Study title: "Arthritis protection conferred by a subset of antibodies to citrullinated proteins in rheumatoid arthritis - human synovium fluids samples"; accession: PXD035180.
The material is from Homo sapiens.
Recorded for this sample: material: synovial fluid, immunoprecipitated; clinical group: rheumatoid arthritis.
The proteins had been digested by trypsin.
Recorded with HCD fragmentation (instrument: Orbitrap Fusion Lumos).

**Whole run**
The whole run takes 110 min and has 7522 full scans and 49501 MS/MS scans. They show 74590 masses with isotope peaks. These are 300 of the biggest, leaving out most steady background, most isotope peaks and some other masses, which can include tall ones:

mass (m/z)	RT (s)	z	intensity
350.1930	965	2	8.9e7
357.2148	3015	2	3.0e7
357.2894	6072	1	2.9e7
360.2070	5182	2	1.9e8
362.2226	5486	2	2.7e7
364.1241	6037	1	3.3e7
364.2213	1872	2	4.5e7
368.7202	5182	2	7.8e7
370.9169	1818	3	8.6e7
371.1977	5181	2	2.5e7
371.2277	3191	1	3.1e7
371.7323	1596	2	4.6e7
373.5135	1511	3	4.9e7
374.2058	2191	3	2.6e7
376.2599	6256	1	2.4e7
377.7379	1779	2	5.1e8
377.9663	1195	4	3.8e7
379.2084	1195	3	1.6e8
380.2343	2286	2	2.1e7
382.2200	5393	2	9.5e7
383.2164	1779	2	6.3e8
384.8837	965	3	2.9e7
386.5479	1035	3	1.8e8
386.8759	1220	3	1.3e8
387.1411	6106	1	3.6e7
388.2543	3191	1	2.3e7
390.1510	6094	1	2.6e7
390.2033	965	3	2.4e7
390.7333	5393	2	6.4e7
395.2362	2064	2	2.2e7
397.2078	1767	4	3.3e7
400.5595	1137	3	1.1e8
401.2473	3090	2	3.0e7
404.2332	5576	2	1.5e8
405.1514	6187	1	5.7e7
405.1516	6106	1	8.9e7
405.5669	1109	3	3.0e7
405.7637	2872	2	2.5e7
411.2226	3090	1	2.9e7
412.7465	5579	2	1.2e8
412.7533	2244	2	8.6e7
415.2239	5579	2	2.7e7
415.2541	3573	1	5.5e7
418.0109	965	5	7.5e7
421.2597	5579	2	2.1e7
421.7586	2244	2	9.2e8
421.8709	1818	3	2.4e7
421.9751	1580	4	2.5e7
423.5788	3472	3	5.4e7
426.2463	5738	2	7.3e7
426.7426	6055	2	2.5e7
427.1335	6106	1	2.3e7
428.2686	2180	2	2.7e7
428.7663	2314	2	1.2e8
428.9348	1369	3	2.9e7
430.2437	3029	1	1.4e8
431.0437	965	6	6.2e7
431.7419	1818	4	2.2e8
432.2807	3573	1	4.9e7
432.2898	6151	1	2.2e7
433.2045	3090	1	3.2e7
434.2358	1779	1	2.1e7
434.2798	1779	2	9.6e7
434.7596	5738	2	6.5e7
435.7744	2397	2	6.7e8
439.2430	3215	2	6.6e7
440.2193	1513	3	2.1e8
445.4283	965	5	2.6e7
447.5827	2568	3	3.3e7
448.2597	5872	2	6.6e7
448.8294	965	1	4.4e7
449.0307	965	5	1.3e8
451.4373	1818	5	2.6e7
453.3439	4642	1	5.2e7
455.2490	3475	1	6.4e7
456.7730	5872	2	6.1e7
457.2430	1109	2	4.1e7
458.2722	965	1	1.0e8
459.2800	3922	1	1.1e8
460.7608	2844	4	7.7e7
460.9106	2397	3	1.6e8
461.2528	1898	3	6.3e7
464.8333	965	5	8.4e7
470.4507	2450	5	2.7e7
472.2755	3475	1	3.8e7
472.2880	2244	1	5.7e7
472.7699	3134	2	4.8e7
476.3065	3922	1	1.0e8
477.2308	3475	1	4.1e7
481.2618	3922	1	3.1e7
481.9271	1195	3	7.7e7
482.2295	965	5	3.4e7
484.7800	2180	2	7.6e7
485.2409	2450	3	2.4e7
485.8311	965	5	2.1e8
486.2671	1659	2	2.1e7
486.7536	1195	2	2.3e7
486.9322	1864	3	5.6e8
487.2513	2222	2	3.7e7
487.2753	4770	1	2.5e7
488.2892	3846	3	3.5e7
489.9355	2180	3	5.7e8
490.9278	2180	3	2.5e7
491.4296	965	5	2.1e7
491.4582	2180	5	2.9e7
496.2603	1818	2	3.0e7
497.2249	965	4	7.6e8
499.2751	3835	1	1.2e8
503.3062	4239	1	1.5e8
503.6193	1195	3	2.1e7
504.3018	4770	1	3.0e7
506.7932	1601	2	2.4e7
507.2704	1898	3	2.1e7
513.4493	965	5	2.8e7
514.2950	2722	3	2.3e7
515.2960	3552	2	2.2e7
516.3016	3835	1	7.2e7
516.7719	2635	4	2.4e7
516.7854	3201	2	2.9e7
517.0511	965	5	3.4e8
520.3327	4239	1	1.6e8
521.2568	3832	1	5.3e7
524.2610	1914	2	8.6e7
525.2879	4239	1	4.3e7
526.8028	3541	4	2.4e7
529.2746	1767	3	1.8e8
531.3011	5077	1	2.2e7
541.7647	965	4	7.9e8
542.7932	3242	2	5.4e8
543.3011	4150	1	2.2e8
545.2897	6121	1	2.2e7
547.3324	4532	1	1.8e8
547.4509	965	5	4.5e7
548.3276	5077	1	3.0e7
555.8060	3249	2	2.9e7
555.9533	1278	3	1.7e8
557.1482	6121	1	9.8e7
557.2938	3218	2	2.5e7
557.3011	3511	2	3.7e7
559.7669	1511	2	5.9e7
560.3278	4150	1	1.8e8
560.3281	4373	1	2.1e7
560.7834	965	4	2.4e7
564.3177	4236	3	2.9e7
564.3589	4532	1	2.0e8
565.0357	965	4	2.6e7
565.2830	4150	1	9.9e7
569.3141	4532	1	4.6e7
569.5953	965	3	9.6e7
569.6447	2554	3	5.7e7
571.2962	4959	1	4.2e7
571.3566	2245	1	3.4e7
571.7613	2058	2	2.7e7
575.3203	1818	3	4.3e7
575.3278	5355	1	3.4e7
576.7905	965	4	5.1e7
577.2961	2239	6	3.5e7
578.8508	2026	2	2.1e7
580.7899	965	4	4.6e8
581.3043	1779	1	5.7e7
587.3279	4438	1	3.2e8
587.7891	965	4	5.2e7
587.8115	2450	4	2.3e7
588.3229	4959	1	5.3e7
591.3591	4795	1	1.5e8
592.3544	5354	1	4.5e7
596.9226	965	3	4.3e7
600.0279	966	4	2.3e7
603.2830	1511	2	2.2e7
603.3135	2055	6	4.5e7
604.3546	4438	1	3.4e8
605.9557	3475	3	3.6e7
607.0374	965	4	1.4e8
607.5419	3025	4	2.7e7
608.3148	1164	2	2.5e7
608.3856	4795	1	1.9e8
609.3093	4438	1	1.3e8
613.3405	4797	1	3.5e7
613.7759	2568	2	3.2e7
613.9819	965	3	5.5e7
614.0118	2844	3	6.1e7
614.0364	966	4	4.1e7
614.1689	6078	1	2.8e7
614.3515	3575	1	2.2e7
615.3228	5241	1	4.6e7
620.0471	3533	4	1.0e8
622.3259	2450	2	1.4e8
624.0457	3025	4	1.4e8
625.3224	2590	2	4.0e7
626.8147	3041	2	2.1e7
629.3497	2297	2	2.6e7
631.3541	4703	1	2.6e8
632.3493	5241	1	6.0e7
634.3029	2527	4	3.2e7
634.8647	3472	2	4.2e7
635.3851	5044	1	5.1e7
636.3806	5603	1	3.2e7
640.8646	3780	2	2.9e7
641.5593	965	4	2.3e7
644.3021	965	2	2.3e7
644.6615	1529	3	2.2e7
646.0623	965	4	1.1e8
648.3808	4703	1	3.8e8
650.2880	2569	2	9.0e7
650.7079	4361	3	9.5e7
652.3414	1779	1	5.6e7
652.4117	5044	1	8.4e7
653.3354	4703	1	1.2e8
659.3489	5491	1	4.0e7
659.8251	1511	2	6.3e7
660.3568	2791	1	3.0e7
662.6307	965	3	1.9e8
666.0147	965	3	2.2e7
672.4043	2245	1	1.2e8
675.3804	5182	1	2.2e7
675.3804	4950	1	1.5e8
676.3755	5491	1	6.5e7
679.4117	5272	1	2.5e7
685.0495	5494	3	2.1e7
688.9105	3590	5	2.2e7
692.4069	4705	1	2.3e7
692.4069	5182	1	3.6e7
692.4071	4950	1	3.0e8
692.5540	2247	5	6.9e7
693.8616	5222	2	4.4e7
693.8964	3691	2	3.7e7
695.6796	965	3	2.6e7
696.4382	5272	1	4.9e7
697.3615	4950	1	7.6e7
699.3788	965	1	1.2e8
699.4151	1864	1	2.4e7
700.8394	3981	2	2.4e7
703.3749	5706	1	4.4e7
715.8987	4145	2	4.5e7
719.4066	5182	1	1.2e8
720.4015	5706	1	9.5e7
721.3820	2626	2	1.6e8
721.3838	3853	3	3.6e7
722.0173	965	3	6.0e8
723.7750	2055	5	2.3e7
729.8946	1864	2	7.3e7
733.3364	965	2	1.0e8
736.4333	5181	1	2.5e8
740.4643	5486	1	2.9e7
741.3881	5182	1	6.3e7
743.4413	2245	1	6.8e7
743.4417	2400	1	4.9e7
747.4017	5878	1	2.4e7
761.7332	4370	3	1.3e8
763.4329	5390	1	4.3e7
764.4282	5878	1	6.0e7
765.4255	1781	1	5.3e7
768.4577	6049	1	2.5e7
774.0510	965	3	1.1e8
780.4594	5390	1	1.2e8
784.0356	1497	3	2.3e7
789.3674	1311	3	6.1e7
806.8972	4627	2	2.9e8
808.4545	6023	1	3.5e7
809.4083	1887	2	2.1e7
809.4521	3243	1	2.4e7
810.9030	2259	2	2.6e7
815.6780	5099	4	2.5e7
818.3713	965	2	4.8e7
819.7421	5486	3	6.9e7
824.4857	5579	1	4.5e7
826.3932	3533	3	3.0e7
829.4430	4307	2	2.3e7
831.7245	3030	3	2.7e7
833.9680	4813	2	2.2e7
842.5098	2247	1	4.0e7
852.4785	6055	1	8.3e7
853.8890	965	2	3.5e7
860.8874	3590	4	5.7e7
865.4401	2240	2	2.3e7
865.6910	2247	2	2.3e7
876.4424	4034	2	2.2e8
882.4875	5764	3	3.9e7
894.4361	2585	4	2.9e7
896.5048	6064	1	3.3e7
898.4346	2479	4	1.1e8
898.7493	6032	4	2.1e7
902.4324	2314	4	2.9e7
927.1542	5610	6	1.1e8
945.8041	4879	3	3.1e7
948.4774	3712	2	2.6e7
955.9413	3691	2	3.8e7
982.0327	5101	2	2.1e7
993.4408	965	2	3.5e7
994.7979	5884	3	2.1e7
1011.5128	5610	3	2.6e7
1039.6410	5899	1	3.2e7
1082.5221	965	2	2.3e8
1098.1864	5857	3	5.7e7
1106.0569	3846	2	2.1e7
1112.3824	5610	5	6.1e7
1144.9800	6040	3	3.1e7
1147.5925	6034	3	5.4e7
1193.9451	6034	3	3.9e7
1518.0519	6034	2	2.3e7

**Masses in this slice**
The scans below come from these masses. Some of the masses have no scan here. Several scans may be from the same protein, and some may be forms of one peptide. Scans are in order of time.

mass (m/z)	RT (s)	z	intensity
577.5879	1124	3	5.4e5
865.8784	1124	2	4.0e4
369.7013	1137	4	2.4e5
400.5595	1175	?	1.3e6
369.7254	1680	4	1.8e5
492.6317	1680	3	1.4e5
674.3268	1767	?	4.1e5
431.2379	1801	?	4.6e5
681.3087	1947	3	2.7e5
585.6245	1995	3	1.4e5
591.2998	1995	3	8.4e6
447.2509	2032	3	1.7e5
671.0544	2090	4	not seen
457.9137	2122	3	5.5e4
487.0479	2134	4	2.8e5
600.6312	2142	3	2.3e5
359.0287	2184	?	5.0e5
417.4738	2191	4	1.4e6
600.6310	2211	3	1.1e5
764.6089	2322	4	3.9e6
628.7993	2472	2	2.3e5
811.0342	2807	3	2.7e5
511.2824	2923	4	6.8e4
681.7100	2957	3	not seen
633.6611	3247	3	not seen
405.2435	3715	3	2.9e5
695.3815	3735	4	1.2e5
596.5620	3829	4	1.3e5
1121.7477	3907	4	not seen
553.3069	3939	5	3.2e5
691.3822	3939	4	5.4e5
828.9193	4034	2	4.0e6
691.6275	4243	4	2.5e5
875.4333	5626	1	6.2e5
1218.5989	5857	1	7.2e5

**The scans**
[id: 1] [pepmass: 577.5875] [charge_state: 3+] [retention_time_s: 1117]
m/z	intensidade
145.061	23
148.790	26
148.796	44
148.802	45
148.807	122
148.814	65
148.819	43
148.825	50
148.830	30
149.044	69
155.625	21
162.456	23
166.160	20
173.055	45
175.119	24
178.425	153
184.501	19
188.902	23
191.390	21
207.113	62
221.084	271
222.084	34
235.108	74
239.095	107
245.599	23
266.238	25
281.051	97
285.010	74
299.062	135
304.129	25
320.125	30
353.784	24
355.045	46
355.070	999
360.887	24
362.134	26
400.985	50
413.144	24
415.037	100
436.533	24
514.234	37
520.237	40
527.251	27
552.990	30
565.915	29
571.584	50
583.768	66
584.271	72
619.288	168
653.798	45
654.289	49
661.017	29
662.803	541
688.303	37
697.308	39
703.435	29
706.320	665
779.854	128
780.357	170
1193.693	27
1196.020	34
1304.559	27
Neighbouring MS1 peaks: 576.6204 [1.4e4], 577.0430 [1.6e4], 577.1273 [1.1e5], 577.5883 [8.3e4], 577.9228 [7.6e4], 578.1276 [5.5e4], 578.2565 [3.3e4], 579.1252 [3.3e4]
Fragment matches: 706.320: y12++; 662.803: y11++; 780.357: y13++ isotope; 619.288: y10++; 779.854: y13++; 584.271: y9++ isotope; 583.768: y9++; 571.584: p-H2O+++; 654.289: y11-NH3++; 653.798: y11-H2O++; 173.055: b2; 520.237: y13+++; 697.308: y12-H2O++; 320.125: b3; 175.119: y1; 145.061: a2
Putative IDs:
- GDFSSANNRDNTYNR 90%
From: Fibrinogen alpha chain (FGA, P02671)

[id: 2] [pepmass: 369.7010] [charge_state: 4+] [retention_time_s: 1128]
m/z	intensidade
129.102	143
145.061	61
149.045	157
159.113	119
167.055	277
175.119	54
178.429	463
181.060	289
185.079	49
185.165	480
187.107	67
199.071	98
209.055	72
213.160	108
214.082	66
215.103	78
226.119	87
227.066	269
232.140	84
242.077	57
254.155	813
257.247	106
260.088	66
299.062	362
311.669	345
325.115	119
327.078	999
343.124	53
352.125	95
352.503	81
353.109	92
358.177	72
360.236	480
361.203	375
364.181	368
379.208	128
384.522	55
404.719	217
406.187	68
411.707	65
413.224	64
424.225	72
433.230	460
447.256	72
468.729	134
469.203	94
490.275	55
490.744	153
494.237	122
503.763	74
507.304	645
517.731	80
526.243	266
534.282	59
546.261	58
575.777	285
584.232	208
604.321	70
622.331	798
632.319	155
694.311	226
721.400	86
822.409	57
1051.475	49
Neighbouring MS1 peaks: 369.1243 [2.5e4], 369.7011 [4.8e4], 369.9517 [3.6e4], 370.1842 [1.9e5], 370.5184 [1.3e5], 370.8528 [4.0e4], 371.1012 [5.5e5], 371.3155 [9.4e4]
Fragment matches: 185.165: a2; 575.777: y9++; 526.243: y8++; 694.311: y5; 632.319: y10++; 468.729: y7++; 213.160: b2; 517.731: y8-NH3++; 406.187: y3; 411.707: y6++; 534.282: y4; 822.409: y6; 175.119: y1; 1051.475: y8
Putative IDs:
- IVLVDNKC(+57.02)KC(+57.02)AR 99%
From: Immunoglobulin J chain (JCHAIN, P01591)
Another precursor seems to contribute: QDGSVDFGRK [z=3] - 360.236: y3; 507.304: y4; 622.331: y5; 721.400: y6

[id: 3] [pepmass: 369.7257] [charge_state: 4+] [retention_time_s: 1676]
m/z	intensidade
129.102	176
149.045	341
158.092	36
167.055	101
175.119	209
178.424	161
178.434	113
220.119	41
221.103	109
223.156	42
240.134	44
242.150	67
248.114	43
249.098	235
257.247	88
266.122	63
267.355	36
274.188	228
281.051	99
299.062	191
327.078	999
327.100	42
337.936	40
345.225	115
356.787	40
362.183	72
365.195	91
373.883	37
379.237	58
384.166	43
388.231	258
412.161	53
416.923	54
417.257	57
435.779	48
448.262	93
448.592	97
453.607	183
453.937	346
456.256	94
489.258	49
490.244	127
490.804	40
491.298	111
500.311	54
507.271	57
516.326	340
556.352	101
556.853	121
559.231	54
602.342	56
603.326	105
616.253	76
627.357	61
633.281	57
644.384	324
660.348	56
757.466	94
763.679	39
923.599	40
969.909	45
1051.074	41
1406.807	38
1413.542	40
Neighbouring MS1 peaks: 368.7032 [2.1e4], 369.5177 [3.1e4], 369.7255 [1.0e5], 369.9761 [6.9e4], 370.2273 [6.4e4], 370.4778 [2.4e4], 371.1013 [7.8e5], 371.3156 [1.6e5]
Fragment matches: 516.326: y4; 644.384: y5; 388.231: y3; 274.188: y2; 175.119: y1; 556.853: y9++ isotope; 491.298: y8-NH3++; 556.352: y9++; 757.466: y6; 365.195: b3; 627.357: y5-NH3; 379.237: y6++; 507.271: internal-QHIQ; 417.257: y10+++ isotope; 416.923: y10+++; 435.779: y7++; 158.092: y1-NH3
Putative IDs:
- VQHIQLLQKNVR 99%
From: Fibrinogen alpha chain (FGA, P02671)

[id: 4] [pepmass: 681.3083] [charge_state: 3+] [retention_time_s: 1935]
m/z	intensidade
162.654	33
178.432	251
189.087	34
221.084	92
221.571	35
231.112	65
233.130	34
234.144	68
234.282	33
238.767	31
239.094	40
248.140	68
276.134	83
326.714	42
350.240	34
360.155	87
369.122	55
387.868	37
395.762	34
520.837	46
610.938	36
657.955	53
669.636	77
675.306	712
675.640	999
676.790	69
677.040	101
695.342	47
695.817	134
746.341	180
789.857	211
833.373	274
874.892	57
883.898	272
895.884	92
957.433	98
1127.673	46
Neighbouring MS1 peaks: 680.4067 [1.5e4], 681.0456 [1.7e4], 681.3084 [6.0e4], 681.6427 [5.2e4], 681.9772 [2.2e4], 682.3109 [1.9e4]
Fragment matches: 675.640: p-NH3+++; 675.306: p-H2O+++; 833.373: y15++; 883.898: y16++; 789.857: y14++; 746.341: y13++; 695.817: y12++; 957.433: y17++; 895.884: b16-H2O++; 360.155: b3-NH3; 276.134: b2; 234.144: y2; 248.140: a2; 874.892: y16-H2O++; 189.087: internal-TS
Putative IDs:
- QFTSSTSYNRGDSTFESK 90%
From: Fibrinogen alpha chain (FGA, P02671)

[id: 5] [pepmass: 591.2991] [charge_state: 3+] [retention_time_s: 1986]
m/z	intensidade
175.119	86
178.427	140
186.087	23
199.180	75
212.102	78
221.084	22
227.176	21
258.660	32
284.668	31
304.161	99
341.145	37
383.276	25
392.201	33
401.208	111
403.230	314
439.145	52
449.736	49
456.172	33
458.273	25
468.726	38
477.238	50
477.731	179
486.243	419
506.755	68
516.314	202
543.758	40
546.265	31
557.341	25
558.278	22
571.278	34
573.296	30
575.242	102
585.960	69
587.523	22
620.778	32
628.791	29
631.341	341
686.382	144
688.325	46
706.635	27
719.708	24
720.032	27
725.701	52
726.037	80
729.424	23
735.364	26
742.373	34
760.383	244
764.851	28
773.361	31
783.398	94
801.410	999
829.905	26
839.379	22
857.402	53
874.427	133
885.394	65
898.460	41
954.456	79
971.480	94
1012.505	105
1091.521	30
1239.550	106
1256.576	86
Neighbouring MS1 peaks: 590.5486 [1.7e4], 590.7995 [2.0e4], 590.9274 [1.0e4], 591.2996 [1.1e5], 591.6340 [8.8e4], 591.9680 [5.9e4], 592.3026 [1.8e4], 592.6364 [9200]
Fragment matches: 801.410: b7; 486.243: y8++; 631.341: y5; 403.230: y3; 760.383: y6; 516.314: y4; 477.731: y8-NH3++; 686.382: b6; 874.427: y7; 401.208: b7++; 1239.550: b11-NH3; 1012.505: b9; 304.161: y2; 783.398: b7-H2O; 971.480: y8; 1256.576: b11; 175.119: y1; 954.456: y8-NH3; 212.102: internal-PN; 199.180: a2; 506.755: b9++; 857.402: y7-NH3; 477.238: y8-H2O++; 449.736: b8++; 898.460: b8; 543.758: y9++; 341.145: internal-PNE; 742.373: y6-H2O; 571.278: b10++; 392.201: b7-H2O++; 456.172: internal-EDPN; 258.660: y4++; 773.361: y13++; 628.791: b11++; 764.851: y13-NH3++; 829.905: y14++; 383.276: b3; 557.341: b5; 227.176: b2
Putative IDs:
- IIRSSEDPNEDIVER 99%
From: Immunoglobulin J chain (JCHAIN, P01591)

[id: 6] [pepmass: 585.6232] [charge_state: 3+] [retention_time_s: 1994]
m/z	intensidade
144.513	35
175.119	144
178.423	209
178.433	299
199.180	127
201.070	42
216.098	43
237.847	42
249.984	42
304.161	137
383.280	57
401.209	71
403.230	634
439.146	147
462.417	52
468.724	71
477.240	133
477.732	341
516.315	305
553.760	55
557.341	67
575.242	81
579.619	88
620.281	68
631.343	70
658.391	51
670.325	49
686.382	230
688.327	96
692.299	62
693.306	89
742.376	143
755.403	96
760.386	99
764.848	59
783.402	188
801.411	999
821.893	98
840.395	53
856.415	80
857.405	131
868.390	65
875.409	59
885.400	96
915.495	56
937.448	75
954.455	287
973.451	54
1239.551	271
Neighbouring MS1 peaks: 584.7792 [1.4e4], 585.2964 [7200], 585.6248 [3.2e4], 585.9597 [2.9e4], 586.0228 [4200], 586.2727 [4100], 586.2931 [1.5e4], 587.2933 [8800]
Relative to scan 5, the neutral mass is about 17.03 Da lighter. Shared peaks include that scan's b7, b7++, y1, y2, y3, y4, y5 and y6. Shifted by that mass, divided by the ion's charge: that scan's b11 to 1239.551, b11++ to 620.281, y7 to 857.405, y8 to 954.455, y8++ to 477.732.
Fragment matches: 801.411: b7; 403.230: y3; 477.732: y8++; 516.315: y4; 954.455: y8; 1239.551: b11; 686.382: b6; 783.402: b7-H2O; 439.146: internal-EDPN(-17.03); 175.119: y1; 742.376: y6-H2O; 304.161: y2; 857.405: y7; 199.180: a2; 760.386: y6; 579.619: p-H2O+++; 401.209: b7++; 468.724: y8-H2O++; 631.343: y5; 620.281: b11++; 557.341: b5; 764.848: y13++; 383.280: b3; 553.760: b10-H2O++; 658.391: a6
Putative IDs:
- IIRSSEDPN(-17.03)EDIVER 75%
- another sequence or form 25%
From: Immunoglobulin J chain (JCHAIN, P01591), if the peptide is right

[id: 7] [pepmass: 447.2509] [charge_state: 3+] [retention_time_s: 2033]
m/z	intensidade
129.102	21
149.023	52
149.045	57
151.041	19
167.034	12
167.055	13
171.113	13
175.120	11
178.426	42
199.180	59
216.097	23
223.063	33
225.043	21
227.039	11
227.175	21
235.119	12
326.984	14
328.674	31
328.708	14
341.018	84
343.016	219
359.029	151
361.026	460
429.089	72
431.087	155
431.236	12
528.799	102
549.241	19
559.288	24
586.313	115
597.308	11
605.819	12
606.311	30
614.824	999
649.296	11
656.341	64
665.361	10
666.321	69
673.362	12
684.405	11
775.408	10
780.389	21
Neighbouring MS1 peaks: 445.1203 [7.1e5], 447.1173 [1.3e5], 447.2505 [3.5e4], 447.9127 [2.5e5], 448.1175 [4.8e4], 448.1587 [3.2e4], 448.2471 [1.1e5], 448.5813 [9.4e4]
Fragment matches: 656.341: y5; 328.674: y5++; 559.288: y4; 216.097: b2; 129.102: y1-H2O; 684.405: b6
Putative IDs:
- SQLQKVPPEWK 90%
From: Fibrinogen alpha chain (FGA, P02671)

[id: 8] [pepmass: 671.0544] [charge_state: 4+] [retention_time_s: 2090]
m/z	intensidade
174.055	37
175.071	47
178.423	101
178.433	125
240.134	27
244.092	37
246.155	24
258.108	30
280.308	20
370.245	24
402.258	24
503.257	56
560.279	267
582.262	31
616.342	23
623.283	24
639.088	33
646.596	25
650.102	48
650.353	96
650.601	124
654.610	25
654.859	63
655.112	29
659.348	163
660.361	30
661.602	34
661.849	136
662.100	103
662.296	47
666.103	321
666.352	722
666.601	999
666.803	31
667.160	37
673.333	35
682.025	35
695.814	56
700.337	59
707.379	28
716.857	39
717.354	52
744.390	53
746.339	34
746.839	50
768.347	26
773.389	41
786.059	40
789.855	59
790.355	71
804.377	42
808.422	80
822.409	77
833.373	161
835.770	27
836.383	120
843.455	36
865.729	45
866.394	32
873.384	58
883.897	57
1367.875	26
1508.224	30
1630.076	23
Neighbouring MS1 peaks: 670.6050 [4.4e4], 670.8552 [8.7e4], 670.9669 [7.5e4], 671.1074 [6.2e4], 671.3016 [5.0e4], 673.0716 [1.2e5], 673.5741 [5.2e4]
Compared with scan 4, this peptide measures about 639.29 Da heavier. Shared peaks include that scan's y12++, y13++, y14++, y15++ and y16++.
Fragment matches: 833.373: y15++; 836.383: y22+++; 790.355: y14++ isotope; 789.855: y14++; 883.897: y16++; 695.814: y12++; 746.839: y13++ isotope; 175.071: b2; 244.092: b3-H2O; 746.339: y13++; 666.803: p-NH3++++; 768.347: b7
Putative IDs:
- SSSYSKQFTSSTSYNRGDSTFESK 90%
From: Fibrinogen alpha chain (FGA, P02671)

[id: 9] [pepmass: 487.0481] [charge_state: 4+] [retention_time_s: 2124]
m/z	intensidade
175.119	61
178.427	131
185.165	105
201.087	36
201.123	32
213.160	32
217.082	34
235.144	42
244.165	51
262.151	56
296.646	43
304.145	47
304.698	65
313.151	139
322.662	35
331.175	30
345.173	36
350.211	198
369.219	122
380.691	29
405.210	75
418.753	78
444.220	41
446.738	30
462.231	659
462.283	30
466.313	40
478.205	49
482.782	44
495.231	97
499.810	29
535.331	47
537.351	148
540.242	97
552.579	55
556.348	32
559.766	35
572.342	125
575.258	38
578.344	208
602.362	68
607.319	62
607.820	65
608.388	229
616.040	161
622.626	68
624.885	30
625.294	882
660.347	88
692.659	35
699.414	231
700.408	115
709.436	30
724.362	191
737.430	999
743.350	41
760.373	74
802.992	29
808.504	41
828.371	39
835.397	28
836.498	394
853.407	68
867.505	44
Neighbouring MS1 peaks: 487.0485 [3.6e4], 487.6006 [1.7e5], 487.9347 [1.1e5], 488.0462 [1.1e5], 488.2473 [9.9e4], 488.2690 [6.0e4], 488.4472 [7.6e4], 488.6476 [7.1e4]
Fragment matches: 836.498: b14++; 578.344: y14+++; 616.040: y15+++; 185.165: a2; 175.119: y1; 535.331: y13+++; 556.348: y9++; 213.160: b2; 624.885: y10++; 462.283: y15++++; 499.810: y8++
Putative IDs:
- VIEKVQHIQLLQKNVR 98%
From: Fibrinogen alpha chain (FGA, P02671)
Another precursor seems to contribute: LRPVAAEVYGTER [z=3] - 405.210: y3; 462.231: y4; 466.313: b4; 537.351: b5; 608.388: b6; 625.294: y5; 724.362: y6; 737.430: b7; 853.407: y7

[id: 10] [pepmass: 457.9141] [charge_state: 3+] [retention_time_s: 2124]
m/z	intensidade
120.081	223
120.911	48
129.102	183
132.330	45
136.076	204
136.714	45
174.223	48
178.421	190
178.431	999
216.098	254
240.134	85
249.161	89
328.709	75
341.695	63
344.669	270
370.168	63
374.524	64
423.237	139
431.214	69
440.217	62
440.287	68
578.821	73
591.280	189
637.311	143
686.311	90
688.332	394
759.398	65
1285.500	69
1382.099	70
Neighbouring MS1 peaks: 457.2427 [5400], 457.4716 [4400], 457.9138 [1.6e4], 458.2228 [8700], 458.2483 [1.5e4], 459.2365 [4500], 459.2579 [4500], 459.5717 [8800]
Fragment matches: 688.332: y5; 344.669: y5++; 216.098: b2; 591.280: y4; 129.102: y1-H2O; 578.821: y9++; 440.217: b4-NH3
Putative IDs:
- SQLQKVPPEW(+31.99)K 40%
- another sequence or form 60%
From: Fibrinogen alpha chain (FGA, P02671), if the peptide is right

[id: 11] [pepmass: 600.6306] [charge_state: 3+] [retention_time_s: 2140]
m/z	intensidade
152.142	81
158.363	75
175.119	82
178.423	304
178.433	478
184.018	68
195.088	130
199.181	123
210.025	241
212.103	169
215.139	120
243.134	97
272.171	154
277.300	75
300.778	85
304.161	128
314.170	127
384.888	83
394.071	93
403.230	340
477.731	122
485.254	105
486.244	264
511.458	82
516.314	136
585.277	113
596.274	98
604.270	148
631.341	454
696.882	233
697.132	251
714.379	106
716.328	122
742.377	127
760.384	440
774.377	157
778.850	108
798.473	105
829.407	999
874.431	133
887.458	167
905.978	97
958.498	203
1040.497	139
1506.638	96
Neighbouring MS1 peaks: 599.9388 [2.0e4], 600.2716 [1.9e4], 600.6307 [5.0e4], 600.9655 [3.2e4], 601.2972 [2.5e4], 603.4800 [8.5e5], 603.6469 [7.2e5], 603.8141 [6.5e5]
Fragment matches: 829.407: b7; 631.341: y5; 760.384: y6; 403.230: y3; 486.244: y8++; 212.103: internal-PN; 1040.497: b9; 516.314: y4; 874.431: y7; 304.161: y2; 742.377: y6-H2O; 199.181: a2; 477.731: y8-NH3++; 585.277: b10++; 778.850: y13-NH3++; 714.379: b6; 175.119: y1
Putative IDs:
- IIRS(+27.99)SEDPNEDIVER 35%
- IIRSS(+27.99)EDPNEDIVER 35%
- (+27.99)-IIRSSEDPNEDIVER 20%
From: Immunoglobulin J chain (JCHAIN, P01591)

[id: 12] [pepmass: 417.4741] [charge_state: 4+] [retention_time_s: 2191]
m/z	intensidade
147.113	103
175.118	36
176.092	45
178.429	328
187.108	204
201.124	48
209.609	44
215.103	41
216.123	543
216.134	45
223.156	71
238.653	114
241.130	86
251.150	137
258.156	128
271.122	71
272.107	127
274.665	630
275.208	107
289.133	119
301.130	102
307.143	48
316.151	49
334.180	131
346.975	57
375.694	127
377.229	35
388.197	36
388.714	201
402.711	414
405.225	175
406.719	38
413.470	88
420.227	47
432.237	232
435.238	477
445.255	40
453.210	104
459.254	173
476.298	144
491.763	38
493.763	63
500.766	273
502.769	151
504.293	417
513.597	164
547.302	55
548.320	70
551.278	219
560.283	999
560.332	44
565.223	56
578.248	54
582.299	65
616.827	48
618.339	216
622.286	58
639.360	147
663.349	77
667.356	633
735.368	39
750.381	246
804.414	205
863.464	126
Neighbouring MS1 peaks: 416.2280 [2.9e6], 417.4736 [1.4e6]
Fragment matches: 560.283: b9++; 667.356: b5; 274.665: y4++; 435.238: y3; 504.293: b4; 402.711: b6++; 500.766: y8++; 750.381: y6; 432.237: y7++; 551.278: b9-H2O++; 804.414: b6; 405.225: b3; 459.254: b7++; 502.769: b8++; 639.360: a5; 476.298: a4; 251.150: internal-HL; 334.180: b5++; 258.156: b2; 375.694: y6++; 863.464: y7; 289.133: internal-C(+57.02)K; 275.208: y2; 453.210: internal-HLSD; 147.113: y1; 301.130: internal-YH; 241.130: b2-NH3; 663.349: y5; 223.156: internal-HL-CO; 548.320: y4; 582.299: y9++; 493.763: b8-H2O++; 316.151: internal-LSD; 616.827: b10++; 201.124: internal-LS; 209.609: y3-NH3++; 491.763: y8-H2O++; 388.197: b3-NH3; 377.229: a3
Putative IDs:
- TRFVYHLSDLC(+57.02)KK 99%
From: Immunoglobulin J chain (JCHAIN, P01591)

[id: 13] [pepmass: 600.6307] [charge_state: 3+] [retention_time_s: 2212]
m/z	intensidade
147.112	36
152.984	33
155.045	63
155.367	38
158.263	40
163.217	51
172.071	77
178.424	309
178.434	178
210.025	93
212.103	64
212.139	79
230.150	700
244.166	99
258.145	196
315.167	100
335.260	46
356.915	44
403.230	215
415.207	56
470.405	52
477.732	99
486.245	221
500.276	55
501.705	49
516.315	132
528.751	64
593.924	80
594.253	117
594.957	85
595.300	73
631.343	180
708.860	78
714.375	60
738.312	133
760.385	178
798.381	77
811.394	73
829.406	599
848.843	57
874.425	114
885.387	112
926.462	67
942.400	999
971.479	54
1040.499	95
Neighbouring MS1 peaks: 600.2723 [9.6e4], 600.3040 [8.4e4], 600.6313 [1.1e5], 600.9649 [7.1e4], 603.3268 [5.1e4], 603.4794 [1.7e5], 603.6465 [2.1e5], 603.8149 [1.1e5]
Fragment matches: 829.406: b7; 486.245: y8++; 403.230: y3; 631.343: y5; 760.385: y6; 516.315: y4; 874.425: y7; 477.732: y8-NH3++; 1040.499: b9; 594.957: p-NH3+++; 811.394: b7-H2O; 926.462: b8; 714.375: b6; 415.207: b7++; 971.479: y8
Putative IDs:
- IIRS(+27.99)SEDPNEDIVER 40%
- IIRSS(+27.99)EDPNEDIVER 40%
- (+27.99)-IIRSSEDPNEDIVER 10%
- another sequence or form 10%
From: Immunoglobulin J chain (JCHAIN, P01591)

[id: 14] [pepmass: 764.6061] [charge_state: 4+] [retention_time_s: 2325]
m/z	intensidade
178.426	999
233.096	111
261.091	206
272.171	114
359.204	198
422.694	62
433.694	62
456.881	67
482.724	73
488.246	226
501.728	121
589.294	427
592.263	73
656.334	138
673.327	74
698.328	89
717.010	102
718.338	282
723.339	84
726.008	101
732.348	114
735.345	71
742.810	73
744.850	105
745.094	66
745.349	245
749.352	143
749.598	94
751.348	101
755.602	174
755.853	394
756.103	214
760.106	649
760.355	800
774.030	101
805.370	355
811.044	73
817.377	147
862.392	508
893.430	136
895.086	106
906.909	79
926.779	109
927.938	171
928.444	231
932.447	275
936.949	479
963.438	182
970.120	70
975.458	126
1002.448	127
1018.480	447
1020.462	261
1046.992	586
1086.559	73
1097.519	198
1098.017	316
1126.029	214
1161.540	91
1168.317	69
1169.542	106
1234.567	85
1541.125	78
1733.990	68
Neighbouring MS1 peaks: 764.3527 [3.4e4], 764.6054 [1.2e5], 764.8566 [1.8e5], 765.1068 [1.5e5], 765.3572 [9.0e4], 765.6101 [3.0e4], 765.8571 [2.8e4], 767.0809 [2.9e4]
Fragment matches: 760.355: p-NH3++++; 760.106: p-H2O++++; 1046.992: b20++; 862.392: y8; 936.949: b18++; 1018.480: b19++; 589.294: y5; 805.370: y7; 1098.017: b21++ isotope; 718.338: y6; 932.447: y27+++; 1020.462: y10; 928.444: b18-H2O++ isotope; 488.246: y4; 1126.029: b22++; 261.091: b2; 1097.519: b21++; 359.204: y3; 963.438: y9; 927.938: b18-H2O++; 893.430: b17++; 1002.448: y10-H2O; 975.458: y28+++; 501.728: y10-H2O++; 272.171: y2; 233.096: a2; 1169.542: b23++; 698.328: b20+++; 906.909: y18-NH3++; 592.263: y11++; 422.694: y8-H2O++
Putative IDs:
- MELERPGGNEITRGGSTSYGTGSETESPR 90%
From: Fibrinogen alpha chain (FGA, P02671)

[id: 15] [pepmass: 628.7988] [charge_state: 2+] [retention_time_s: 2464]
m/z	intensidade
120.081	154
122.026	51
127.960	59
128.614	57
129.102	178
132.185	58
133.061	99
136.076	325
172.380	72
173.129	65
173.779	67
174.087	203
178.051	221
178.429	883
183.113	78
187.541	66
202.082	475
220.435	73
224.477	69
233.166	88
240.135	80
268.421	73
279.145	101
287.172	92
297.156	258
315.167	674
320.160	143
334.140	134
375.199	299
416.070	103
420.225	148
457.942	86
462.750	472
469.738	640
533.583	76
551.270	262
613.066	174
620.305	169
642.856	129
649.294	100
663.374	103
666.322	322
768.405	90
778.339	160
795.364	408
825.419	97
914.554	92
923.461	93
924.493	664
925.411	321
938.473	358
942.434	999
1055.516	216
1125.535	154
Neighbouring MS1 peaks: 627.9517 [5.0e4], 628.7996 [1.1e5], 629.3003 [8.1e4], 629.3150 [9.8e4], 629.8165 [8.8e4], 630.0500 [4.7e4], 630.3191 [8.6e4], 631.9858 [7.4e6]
Fragment matches: 942.434: y7; 315.167: b3; 202.082: b2; 795.364: y6; 136.076: immonium Y; 666.322: y5; 925.411: y7-NH3; 375.199: y3; 297.156: b3-H2O; 1055.516: y8; 174.087: a2; 778.339: y6-NH3; 120.081: immonium F; 420.225: internal-YQK; 649.294: y5-NH3; 133.061: y1; 287.172: a3
Putative IDs:
- NSLFEYQKNN 99%
From: Fibrinogen alpha chain (FGA, P02671)

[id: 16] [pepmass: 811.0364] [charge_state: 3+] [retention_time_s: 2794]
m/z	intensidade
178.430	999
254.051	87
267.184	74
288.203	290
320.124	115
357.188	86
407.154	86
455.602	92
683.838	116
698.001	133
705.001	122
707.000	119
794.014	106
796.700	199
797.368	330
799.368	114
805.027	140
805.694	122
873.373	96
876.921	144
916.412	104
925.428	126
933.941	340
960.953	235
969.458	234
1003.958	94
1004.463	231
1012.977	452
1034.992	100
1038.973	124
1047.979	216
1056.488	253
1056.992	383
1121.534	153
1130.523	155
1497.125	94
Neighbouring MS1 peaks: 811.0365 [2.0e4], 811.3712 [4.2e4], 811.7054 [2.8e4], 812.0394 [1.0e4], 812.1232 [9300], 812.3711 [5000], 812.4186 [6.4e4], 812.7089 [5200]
Against scan 1, the neutral mass is about 700.35 Da heavier. Shared peaks include scan 1's b3. Moved by the same mass, divided by the ion's charge: scan 1's y9++ to 933.941 (y15++ here), y10++ to 969.458 (y16++ here), y11++ to 1012.977 (y17++ here), y12++ to 1056.488 (y18++ here).
Fragment matches: 1012.977: y17++; 1056.992: y18++ isotope; 933.941: y15++; 288.203: y2; 1056.488: y18++; 960.953: y16-NH3++; 969.458: y16++; 1004.463: y17-NH3++; 1047.979: y18-NH3++; 876.921: y14++; 805.027: p-H2O+++; 925.428: y15-NH3++; 683.838: y11++; 320.124: b3; 1003.958: y17-H2O++; 407.154: b4
Putative IDs:
- GDFSSANNR(+0.98)DNTYNRVSEDLR 90%
From: Fibrinogen alpha chain (FGA, P02671)

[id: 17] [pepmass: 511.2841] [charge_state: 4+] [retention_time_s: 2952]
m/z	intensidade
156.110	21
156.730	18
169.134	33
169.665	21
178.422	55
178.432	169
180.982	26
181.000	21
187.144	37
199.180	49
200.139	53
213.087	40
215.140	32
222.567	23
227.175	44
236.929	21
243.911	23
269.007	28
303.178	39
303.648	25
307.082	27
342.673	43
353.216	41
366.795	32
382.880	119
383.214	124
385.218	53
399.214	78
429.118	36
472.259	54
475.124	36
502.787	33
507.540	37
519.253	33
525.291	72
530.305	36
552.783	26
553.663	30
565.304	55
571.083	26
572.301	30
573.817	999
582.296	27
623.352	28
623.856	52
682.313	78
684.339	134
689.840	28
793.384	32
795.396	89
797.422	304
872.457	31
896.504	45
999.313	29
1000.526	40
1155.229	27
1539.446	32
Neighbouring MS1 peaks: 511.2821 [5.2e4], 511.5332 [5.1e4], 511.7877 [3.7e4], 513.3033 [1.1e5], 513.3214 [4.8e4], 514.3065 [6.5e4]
Fragment matches: 573.817: y10++; 797.422: b7; 684.339: b6; 383.214: y10+++ isotope; 382.880: y10+++; 399.214: b7++; 525.291: y9++; 565.304: y10-NH3++; 472.259: b4; 342.673: b6++; 213.087: internal-PD; 623.352: y11++
Putative IDs:
- M(+15.99)KPVPDLVPGNFKSQLQK 90%
From: Fibrinogen alpha chain (FGA, P02671)

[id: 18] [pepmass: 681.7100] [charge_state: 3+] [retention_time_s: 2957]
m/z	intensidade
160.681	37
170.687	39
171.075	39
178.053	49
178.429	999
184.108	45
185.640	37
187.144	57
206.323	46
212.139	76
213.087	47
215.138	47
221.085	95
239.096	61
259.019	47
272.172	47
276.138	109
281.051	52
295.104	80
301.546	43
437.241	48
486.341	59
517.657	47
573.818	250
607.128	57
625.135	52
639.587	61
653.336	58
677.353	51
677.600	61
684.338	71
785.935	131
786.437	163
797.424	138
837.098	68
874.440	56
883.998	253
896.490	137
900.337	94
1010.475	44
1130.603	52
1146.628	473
Fragment matches: 1146.628: y10; 883.998: y16++; 573.818: y10++; 786.437: y14++ isotope; 797.424: b7; 896.490: b8; 785.935: y14++; 276.138: b2; 212.139: b2-CH4SO; 684.338: b6
Putative IDs:
- M(+15.99)KPVPDLVPGNFKSQLQK at M+1 90%
From: Fibrinogen alpha chain (FGA, P02671)

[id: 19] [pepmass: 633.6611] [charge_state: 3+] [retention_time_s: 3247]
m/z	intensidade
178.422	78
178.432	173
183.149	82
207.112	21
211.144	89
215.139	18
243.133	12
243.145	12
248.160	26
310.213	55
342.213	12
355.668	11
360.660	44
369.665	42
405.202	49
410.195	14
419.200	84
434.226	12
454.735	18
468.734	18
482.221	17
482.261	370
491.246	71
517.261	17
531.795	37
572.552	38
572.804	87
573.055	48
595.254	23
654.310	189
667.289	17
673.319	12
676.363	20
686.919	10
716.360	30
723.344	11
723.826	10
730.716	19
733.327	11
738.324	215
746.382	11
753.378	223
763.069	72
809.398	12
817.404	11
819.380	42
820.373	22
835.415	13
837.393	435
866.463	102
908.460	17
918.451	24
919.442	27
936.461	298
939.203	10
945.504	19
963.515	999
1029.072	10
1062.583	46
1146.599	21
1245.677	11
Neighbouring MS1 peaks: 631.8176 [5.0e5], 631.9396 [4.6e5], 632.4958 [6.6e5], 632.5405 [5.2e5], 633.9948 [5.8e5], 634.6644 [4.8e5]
Fragment matches: 963.515: y9; 837.393: b7; 482.261: y9++; 936.461: b8; 753.378: y7; 738.324: b6; 654.310: y6; 866.463: y8; 211.144: internal-PL; 419.200: b7++; 183.149: internal-PL-CO; 491.246: y5; 310.213: internal-VPL; 1062.583: y10; 360.660: b6-H2O++; 819.380: b7-H2O; 369.665: b6++; 531.795: y10++; 919.442: b8-NH3; 248.160: y2; 918.451: b8-H2O; 820.373: b7-NH3; 1146.599: b10; 945.504: y9-H2O; 468.734: b8++; 667.289: b5; 517.261: b9++; 908.460: a8; 410.195: b7-H2O++; 243.145: b2; 434.226: y4; 809.398: a7; 817.404: b15-H2O++; 1245.677: b11
Putative IDs:
- NKC(+57.02)YTAVVPLVYGGETK 99%
From: Immunoglobulin J chain (JCHAIN, P01591)

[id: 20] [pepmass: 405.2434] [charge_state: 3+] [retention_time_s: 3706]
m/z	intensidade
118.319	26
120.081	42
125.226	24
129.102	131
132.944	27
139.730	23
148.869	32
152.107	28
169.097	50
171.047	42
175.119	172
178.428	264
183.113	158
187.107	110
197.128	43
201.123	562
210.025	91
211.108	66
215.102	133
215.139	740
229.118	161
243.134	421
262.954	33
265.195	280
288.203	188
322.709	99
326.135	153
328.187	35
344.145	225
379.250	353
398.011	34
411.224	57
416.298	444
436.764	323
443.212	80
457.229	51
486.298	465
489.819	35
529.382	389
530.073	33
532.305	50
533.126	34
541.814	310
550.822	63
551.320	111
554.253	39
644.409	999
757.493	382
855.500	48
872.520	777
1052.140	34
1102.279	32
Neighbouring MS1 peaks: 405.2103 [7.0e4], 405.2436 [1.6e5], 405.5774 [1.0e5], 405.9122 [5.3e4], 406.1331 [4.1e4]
Fragment matches: 644.409: y5; 872.520: y7; 215.139: a2; 201.123: internal-EV-CO; 486.298: y8++; 416.298: y3; 243.134: b2; 529.382: y4; 757.493: y6; 379.250: y6++; 436.764: y7++; 541.814: y9-H2O++; 265.195: y4++; 344.145: internal-EVD; 288.203: y2; 175.119: y1; 229.118: internal-EV; 326.135: internal-EVD-H2O; 215.102: internal-VD; 187.107: internal-VD-CO; 322.709: y5++; 443.212: internal-VDID; 211.108: internal-EV-H2O; 550.822: y9++; 457.229: b4; 855.500: y7-NH3; 328.187: internal-VDI
Putative IDs:
- LEVDIDIKIR 99%
From: Fibrinogen alpha chain (FGA, P02671)

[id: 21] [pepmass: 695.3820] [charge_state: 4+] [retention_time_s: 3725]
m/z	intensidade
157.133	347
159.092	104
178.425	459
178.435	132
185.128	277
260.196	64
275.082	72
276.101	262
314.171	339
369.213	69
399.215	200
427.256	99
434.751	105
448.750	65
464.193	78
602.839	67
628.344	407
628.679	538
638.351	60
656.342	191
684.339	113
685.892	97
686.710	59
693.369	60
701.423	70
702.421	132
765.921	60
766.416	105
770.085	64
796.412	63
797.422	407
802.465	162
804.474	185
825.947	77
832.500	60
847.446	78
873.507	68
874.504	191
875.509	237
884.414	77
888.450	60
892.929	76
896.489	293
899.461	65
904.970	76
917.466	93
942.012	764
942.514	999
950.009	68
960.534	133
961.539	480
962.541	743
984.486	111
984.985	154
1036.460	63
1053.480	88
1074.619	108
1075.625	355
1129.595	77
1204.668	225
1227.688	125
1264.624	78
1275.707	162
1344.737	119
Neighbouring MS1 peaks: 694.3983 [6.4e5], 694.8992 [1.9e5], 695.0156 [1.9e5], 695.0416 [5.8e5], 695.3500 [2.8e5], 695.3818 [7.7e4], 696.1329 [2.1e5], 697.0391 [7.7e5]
Fragment matches: 942.514: y16++ isotope; 942.012: y16++; 628.679: y16+++ isotope; 797.422: b7; 628.344: y16+++; 896.489: b8; 399.215: b7++; 656.342: y5; 684.339: b6; 159.092: immonium W; 448.750: b8++
Putative IDs:
- M(+15.99)KPVPDLVPGNFKSQLQKVPPEWK 35%
- another sequence or form 65%
From: Fibrinogen alpha chain (FGA, P02671), if the peptide is right

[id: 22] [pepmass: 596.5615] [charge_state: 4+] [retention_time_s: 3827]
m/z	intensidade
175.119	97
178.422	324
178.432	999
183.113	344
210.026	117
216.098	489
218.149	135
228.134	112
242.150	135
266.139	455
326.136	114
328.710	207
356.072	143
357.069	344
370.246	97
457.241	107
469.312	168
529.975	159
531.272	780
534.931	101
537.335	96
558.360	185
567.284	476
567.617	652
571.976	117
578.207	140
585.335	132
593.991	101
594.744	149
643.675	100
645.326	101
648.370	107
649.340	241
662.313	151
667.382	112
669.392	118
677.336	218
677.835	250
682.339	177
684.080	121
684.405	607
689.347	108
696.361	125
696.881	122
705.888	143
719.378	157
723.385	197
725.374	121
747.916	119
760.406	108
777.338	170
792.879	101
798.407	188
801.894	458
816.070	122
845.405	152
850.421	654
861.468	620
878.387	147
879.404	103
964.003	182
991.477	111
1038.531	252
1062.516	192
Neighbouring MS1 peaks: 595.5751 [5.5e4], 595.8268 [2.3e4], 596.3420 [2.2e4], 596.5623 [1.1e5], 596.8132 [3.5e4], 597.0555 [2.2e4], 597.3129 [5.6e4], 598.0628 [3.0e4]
Against scan 7, the neutral mass is about 1043.49 Da heavier. Recurring here: that scan's b2 and b6. Moved by the same mass, divided by the ion's charge: scan 7's y5++ to 850.421 (y14++ here).
Fragment matches: 531.272: y4; 850.421: y14++; 567.617: y14+++ isotope; 861.468: b15++; 684.405: b6; 216.098: b2; 567.284: y14+++; 801.894: y13++; 266.139: y4++; 723.385: y18+++; 1062.516: y9; 964.003: y16++; 777.338: y6; 469.312: internal-LQKV; 662.313: y5; 878.387: y7; 242.150: internal-QL; 585.335: b5; 696.881: b12++; 667.382: b6-NH3; 991.477: y8; 457.241: b4; 534.931: y13+++; 370.246: internal-LQK; 175.119: y1
Putative IDs:
- SQLQKVPPEWKALTDMPQMR 99%
From: Fibrinogen alpha chain (FGA, P02671)

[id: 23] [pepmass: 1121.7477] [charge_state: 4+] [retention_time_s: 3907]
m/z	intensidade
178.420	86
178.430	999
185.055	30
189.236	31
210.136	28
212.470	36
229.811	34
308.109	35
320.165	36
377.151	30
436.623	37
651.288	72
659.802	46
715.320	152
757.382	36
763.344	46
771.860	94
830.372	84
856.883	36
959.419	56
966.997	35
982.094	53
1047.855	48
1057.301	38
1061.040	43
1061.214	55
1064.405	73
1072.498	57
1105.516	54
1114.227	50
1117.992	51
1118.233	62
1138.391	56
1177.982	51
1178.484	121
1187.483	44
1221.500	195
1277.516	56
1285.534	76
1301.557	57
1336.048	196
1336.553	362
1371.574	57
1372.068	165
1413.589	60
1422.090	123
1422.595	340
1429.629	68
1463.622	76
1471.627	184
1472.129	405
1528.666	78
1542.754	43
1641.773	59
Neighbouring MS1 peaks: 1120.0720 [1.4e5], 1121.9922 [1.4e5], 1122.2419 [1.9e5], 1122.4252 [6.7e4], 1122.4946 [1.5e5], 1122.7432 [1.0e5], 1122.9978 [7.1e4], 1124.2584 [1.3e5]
Fragment matches: 1472.129: y25++ isotope; 1336.553: y22++ isotope; 1422.595: y24++ isotope; 1336.048: y22++; 1221.500: y20++; 1471.627: y25++; 1372.068: y23++ isotope; 715.320: b12++; 1422.090: y24++; 1178.484: y19++ isotope; 771.860: b13++; 830.372: b7; 1285.534: y21++; 1064.405: y17++; 651.288: b11++; 1429.629: b12; 1413.589: y24-NH3++; 1641.773: b14; 1301.557: b11; 1072.498: b9; 1371.574: y23++; 959.419: b8; 1177.982: y19++; 763.344: b13-NH3++
Putative IDs:
- KC(+57.02)DPTEVELDNQIVTATQSNIC(+57.02)DEDSATETC(+57.02)YTYDRNK 90%
From: Immunoglobulin J chain (JCHAIN, P01591)

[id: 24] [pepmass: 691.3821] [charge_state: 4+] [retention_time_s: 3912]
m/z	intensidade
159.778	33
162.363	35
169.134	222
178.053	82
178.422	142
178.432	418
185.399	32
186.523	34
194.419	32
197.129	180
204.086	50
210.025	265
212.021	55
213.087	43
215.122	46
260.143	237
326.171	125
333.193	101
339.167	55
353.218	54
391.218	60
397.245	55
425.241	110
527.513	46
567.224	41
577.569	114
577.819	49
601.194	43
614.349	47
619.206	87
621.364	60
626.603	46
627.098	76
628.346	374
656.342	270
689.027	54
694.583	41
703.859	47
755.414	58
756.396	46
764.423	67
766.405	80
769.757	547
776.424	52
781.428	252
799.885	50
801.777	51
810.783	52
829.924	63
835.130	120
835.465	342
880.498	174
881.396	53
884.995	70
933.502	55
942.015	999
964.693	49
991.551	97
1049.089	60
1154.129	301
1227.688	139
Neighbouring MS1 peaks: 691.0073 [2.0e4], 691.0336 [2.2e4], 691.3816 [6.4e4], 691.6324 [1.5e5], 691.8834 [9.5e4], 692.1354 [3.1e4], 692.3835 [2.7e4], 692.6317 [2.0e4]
Fragment matches: 942.015: y16++; 769.757: y20+++; 628.346: y16+++; 835.465: y22+++ isotope; 1154.129: y20++; 656.342: y5; 781.428: b7; 260.143: b2; 169.134: internal-PV-CO; 197.129: internal-PV; 880.498: b8; 326.171: internal-PDL; 835.130: y22+++; 425.241: internal-VPDL; 333.193: y2; 991.551: y17++; 621.364: internal-PVPDLV; 391.218: b7++; 755.414: y6; 933.502: y16-NH3++; 810.783: b22+++; 626.603: y22++++; 213.087: internal-PD
Putative IDs:
- MKPVPDLVPGNFKSQLQKVPPEWK 90%
From: Fibrinogen alpha chain (FGA, P02671)

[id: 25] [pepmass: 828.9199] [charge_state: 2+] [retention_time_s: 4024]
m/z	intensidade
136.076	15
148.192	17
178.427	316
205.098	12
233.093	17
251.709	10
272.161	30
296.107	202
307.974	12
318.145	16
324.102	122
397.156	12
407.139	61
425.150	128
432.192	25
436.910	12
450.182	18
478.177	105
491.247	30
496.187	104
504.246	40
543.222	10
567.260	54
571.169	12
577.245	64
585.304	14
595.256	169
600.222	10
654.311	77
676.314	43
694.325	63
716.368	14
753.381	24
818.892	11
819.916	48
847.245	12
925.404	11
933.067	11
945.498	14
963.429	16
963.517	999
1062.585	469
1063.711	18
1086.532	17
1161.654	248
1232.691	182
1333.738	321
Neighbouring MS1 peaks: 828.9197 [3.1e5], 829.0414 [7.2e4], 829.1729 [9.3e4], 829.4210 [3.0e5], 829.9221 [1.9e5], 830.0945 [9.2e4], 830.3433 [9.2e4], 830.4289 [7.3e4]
Against scan 19, the neutral mass is about 242.14 Da lighter. Shared peaks include scan 19's y5, y6, y7, y9 and y10. Moved by the same mass: that scan's b5 to 425.150 (b3 here), b6 to 496.187 (b4 here), b7 to 595.256 (b5 here), b8 to 694.325 (b6 here).
Fragment matches: 963.517: y9; 1062.585: y10; 1333.738: y13; 1161.654: y11; 296.107: a2; 1232.691: y12; 595.256: b5; 425.150: b3; 324.102: b2; 478.177: b4-H2O; 496.187: b4; 654.311: y6; 577.245: b5-H2O; 694.325: b6; 407.139: b3-H2O; 567.260: a5; 819.916: p-H2O++; 676.314: b6-H2O; 491.247: y5; 272.161: internal-TAV; 753.381: y7; 136.076: immonium Y; 945.498: y9-H2O; 397.156: a3
Putative IDs:
- C(+57.02)YTAVVPLVYGGETK 99%
From: Immunoglobulin J chain (JCHAIN, P01591)

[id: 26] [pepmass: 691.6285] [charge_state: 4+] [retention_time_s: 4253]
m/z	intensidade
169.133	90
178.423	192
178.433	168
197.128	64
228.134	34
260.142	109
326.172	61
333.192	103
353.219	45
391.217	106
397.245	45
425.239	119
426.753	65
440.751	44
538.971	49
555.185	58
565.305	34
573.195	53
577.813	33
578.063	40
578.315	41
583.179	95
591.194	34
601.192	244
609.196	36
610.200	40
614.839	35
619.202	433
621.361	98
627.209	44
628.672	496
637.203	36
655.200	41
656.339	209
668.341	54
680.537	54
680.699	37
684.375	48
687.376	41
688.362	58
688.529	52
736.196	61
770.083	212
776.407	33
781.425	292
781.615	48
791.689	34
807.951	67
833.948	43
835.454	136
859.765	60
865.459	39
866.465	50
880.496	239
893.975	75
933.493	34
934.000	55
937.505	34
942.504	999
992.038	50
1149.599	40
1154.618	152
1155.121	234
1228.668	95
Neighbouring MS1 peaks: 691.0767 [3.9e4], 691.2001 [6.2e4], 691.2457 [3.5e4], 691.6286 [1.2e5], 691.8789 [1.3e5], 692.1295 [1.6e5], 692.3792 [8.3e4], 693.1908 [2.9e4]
Compared with scan 24, this peptide measures about 0.99 Da heavier. Recurring here: that scan's b2, b7, b7++, b8, y2 and y5. Shifted by that mass, divided by the ion's charge: that scan's y16++ to 942.504, y16+++ to 628.672, y17++ to 992.038, y20++ to 1154.618, y20+++ to 770.083.
Fragment matches: 942.504: y16++; 628.672: y16+++; 781.425: b7; 880.496: b8; 1155.121: y20++ isotope; 770.083: y20+++; 656.339: y5; 1154.618: y20++; 835.454: y22+++; 425.239: internal-VPDL; 260.142: b2; 391.217: b7++; 333.192: y2; 621.361: internal-PVPDLV; 169.133: internal-PV-CO; 893.975: y15++; 807.951: y13++; 197.128: internal-PV; 326.172: internal-PDL; 934.000: y16-H2O++ isotope; 668.341: b6; 992.038: y17++; 538.971: y13+++; 440.751: b8++; 687.376: p-NH3++++; 1149.599: b11; 865.459: y14++; 933.493: y16-H2O++
Putative IDs:
- MKPVPDLVPGN(+0.98)FKSQLQKVPPEWK 90%
From: Fibrinogen alpha chain (FGA, P02671)

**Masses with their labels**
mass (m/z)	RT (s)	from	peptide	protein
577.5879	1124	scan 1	GDFSSANNRDNTYNR	FGA
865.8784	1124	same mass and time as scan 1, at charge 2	GDFSSANNRDNTYNR	FGA
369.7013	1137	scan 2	IVLVDNKC(+57.02)KC(+57.02)AR	JCHAIN
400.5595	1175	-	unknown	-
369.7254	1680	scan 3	VQHIQLLQKNVR	FGA
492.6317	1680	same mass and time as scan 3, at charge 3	VQHIQLLQKNVR	FGA
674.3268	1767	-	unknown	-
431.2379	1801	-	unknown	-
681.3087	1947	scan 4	QFTSSTSYNRGDSTFESK	FGA
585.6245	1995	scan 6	IIRSSEDPN(-17.03)EDIVER (uncertain)	JCHAIN, if the peptide is right
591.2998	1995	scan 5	IIRSSEDPNEDIVER	JCHAIN
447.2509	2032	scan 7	SQLQKVPPEWK	FGA
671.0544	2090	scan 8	SSSYSKQFTSSTSYNRGDSTFESK	FGA
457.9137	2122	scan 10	SQLQKVPPEW(+31.99)K (only a guess)	FGA, if the peptide is right
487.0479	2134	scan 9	VIEKVQHIQLLQKNVR	FGA
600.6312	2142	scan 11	IIRS(+27.99)SEDPNEDIVER (site uncertain)	JCHAIN
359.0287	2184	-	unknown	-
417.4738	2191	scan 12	TRFVYHLSDLC(+57.02)KK	JCHAIN
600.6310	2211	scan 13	IIRS(+27.99)SEDPNEDIVER (site uncertain)	JCHAIN
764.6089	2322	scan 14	MELERPGGNEITRGGSTSYGTGSETESPR	FGA
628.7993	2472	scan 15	NSLFEYQKNN	FGA
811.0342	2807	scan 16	GDFSSANNR(+0.98)DNTYNRVSEDLR	FGA
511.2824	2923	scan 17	M(+15.99)KPVPDLVPGNFKSQLQK	FGA
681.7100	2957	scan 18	M(+15.99)KPVPDLVPGNFKSQLQK at M+1	FGA
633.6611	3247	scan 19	NKC(+57.02)YTAVVPLVYGGETK	JCHAIN
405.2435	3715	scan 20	LEVDIDIKIR	FGA
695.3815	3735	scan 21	M(+15.99)KPVPDLVPGNFKSQLQKVPPEWK (only a guess)	FGA, if the peptide is right
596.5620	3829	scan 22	SQLQKVPPEWKALTDMPQMR	FGA
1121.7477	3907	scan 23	KC(+57.02)DPTEVELDNQIVTATQSNIC(+57.02)DEDSATETC(+57.02)YTYDRNK	JCHAIN
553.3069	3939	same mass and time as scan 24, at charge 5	MKPVPDLVPGNFKSQLQKVPPEWK	FGA
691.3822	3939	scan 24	MKPVPDLVPGNFKSQLQKVPPEWK	FGA
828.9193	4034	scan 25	C(+57.02)YTAVVPLVYGGETK	JCHAIN
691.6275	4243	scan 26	MKPVPDLVPGN(+0.98)FKSQLQKVPPEWK	FGA
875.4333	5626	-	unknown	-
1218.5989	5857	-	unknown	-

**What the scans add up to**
- Scans 1, 3, 4, 7, 8, 9, 14, 15, 16, 17, 18, 20, 22, 24 and 26: 13 peptides of Fibrinogen alpha chain (FGA, P02671). These scans cover residues 90-99, 115-135, 145-160, 169-178, 226-287 and 576-599 of its 866 residues. Scans 10 and 21 may belong here too.
- Scans 2, 5, 11, 12, 13, 19, 23 and 25: 6 peptides of Immunoglobulin J chain (JCHAIN, P01591). These scans cover residues 28-39, 44-58 and 81-145 of its 159 residues. Scan 6 may belong here too.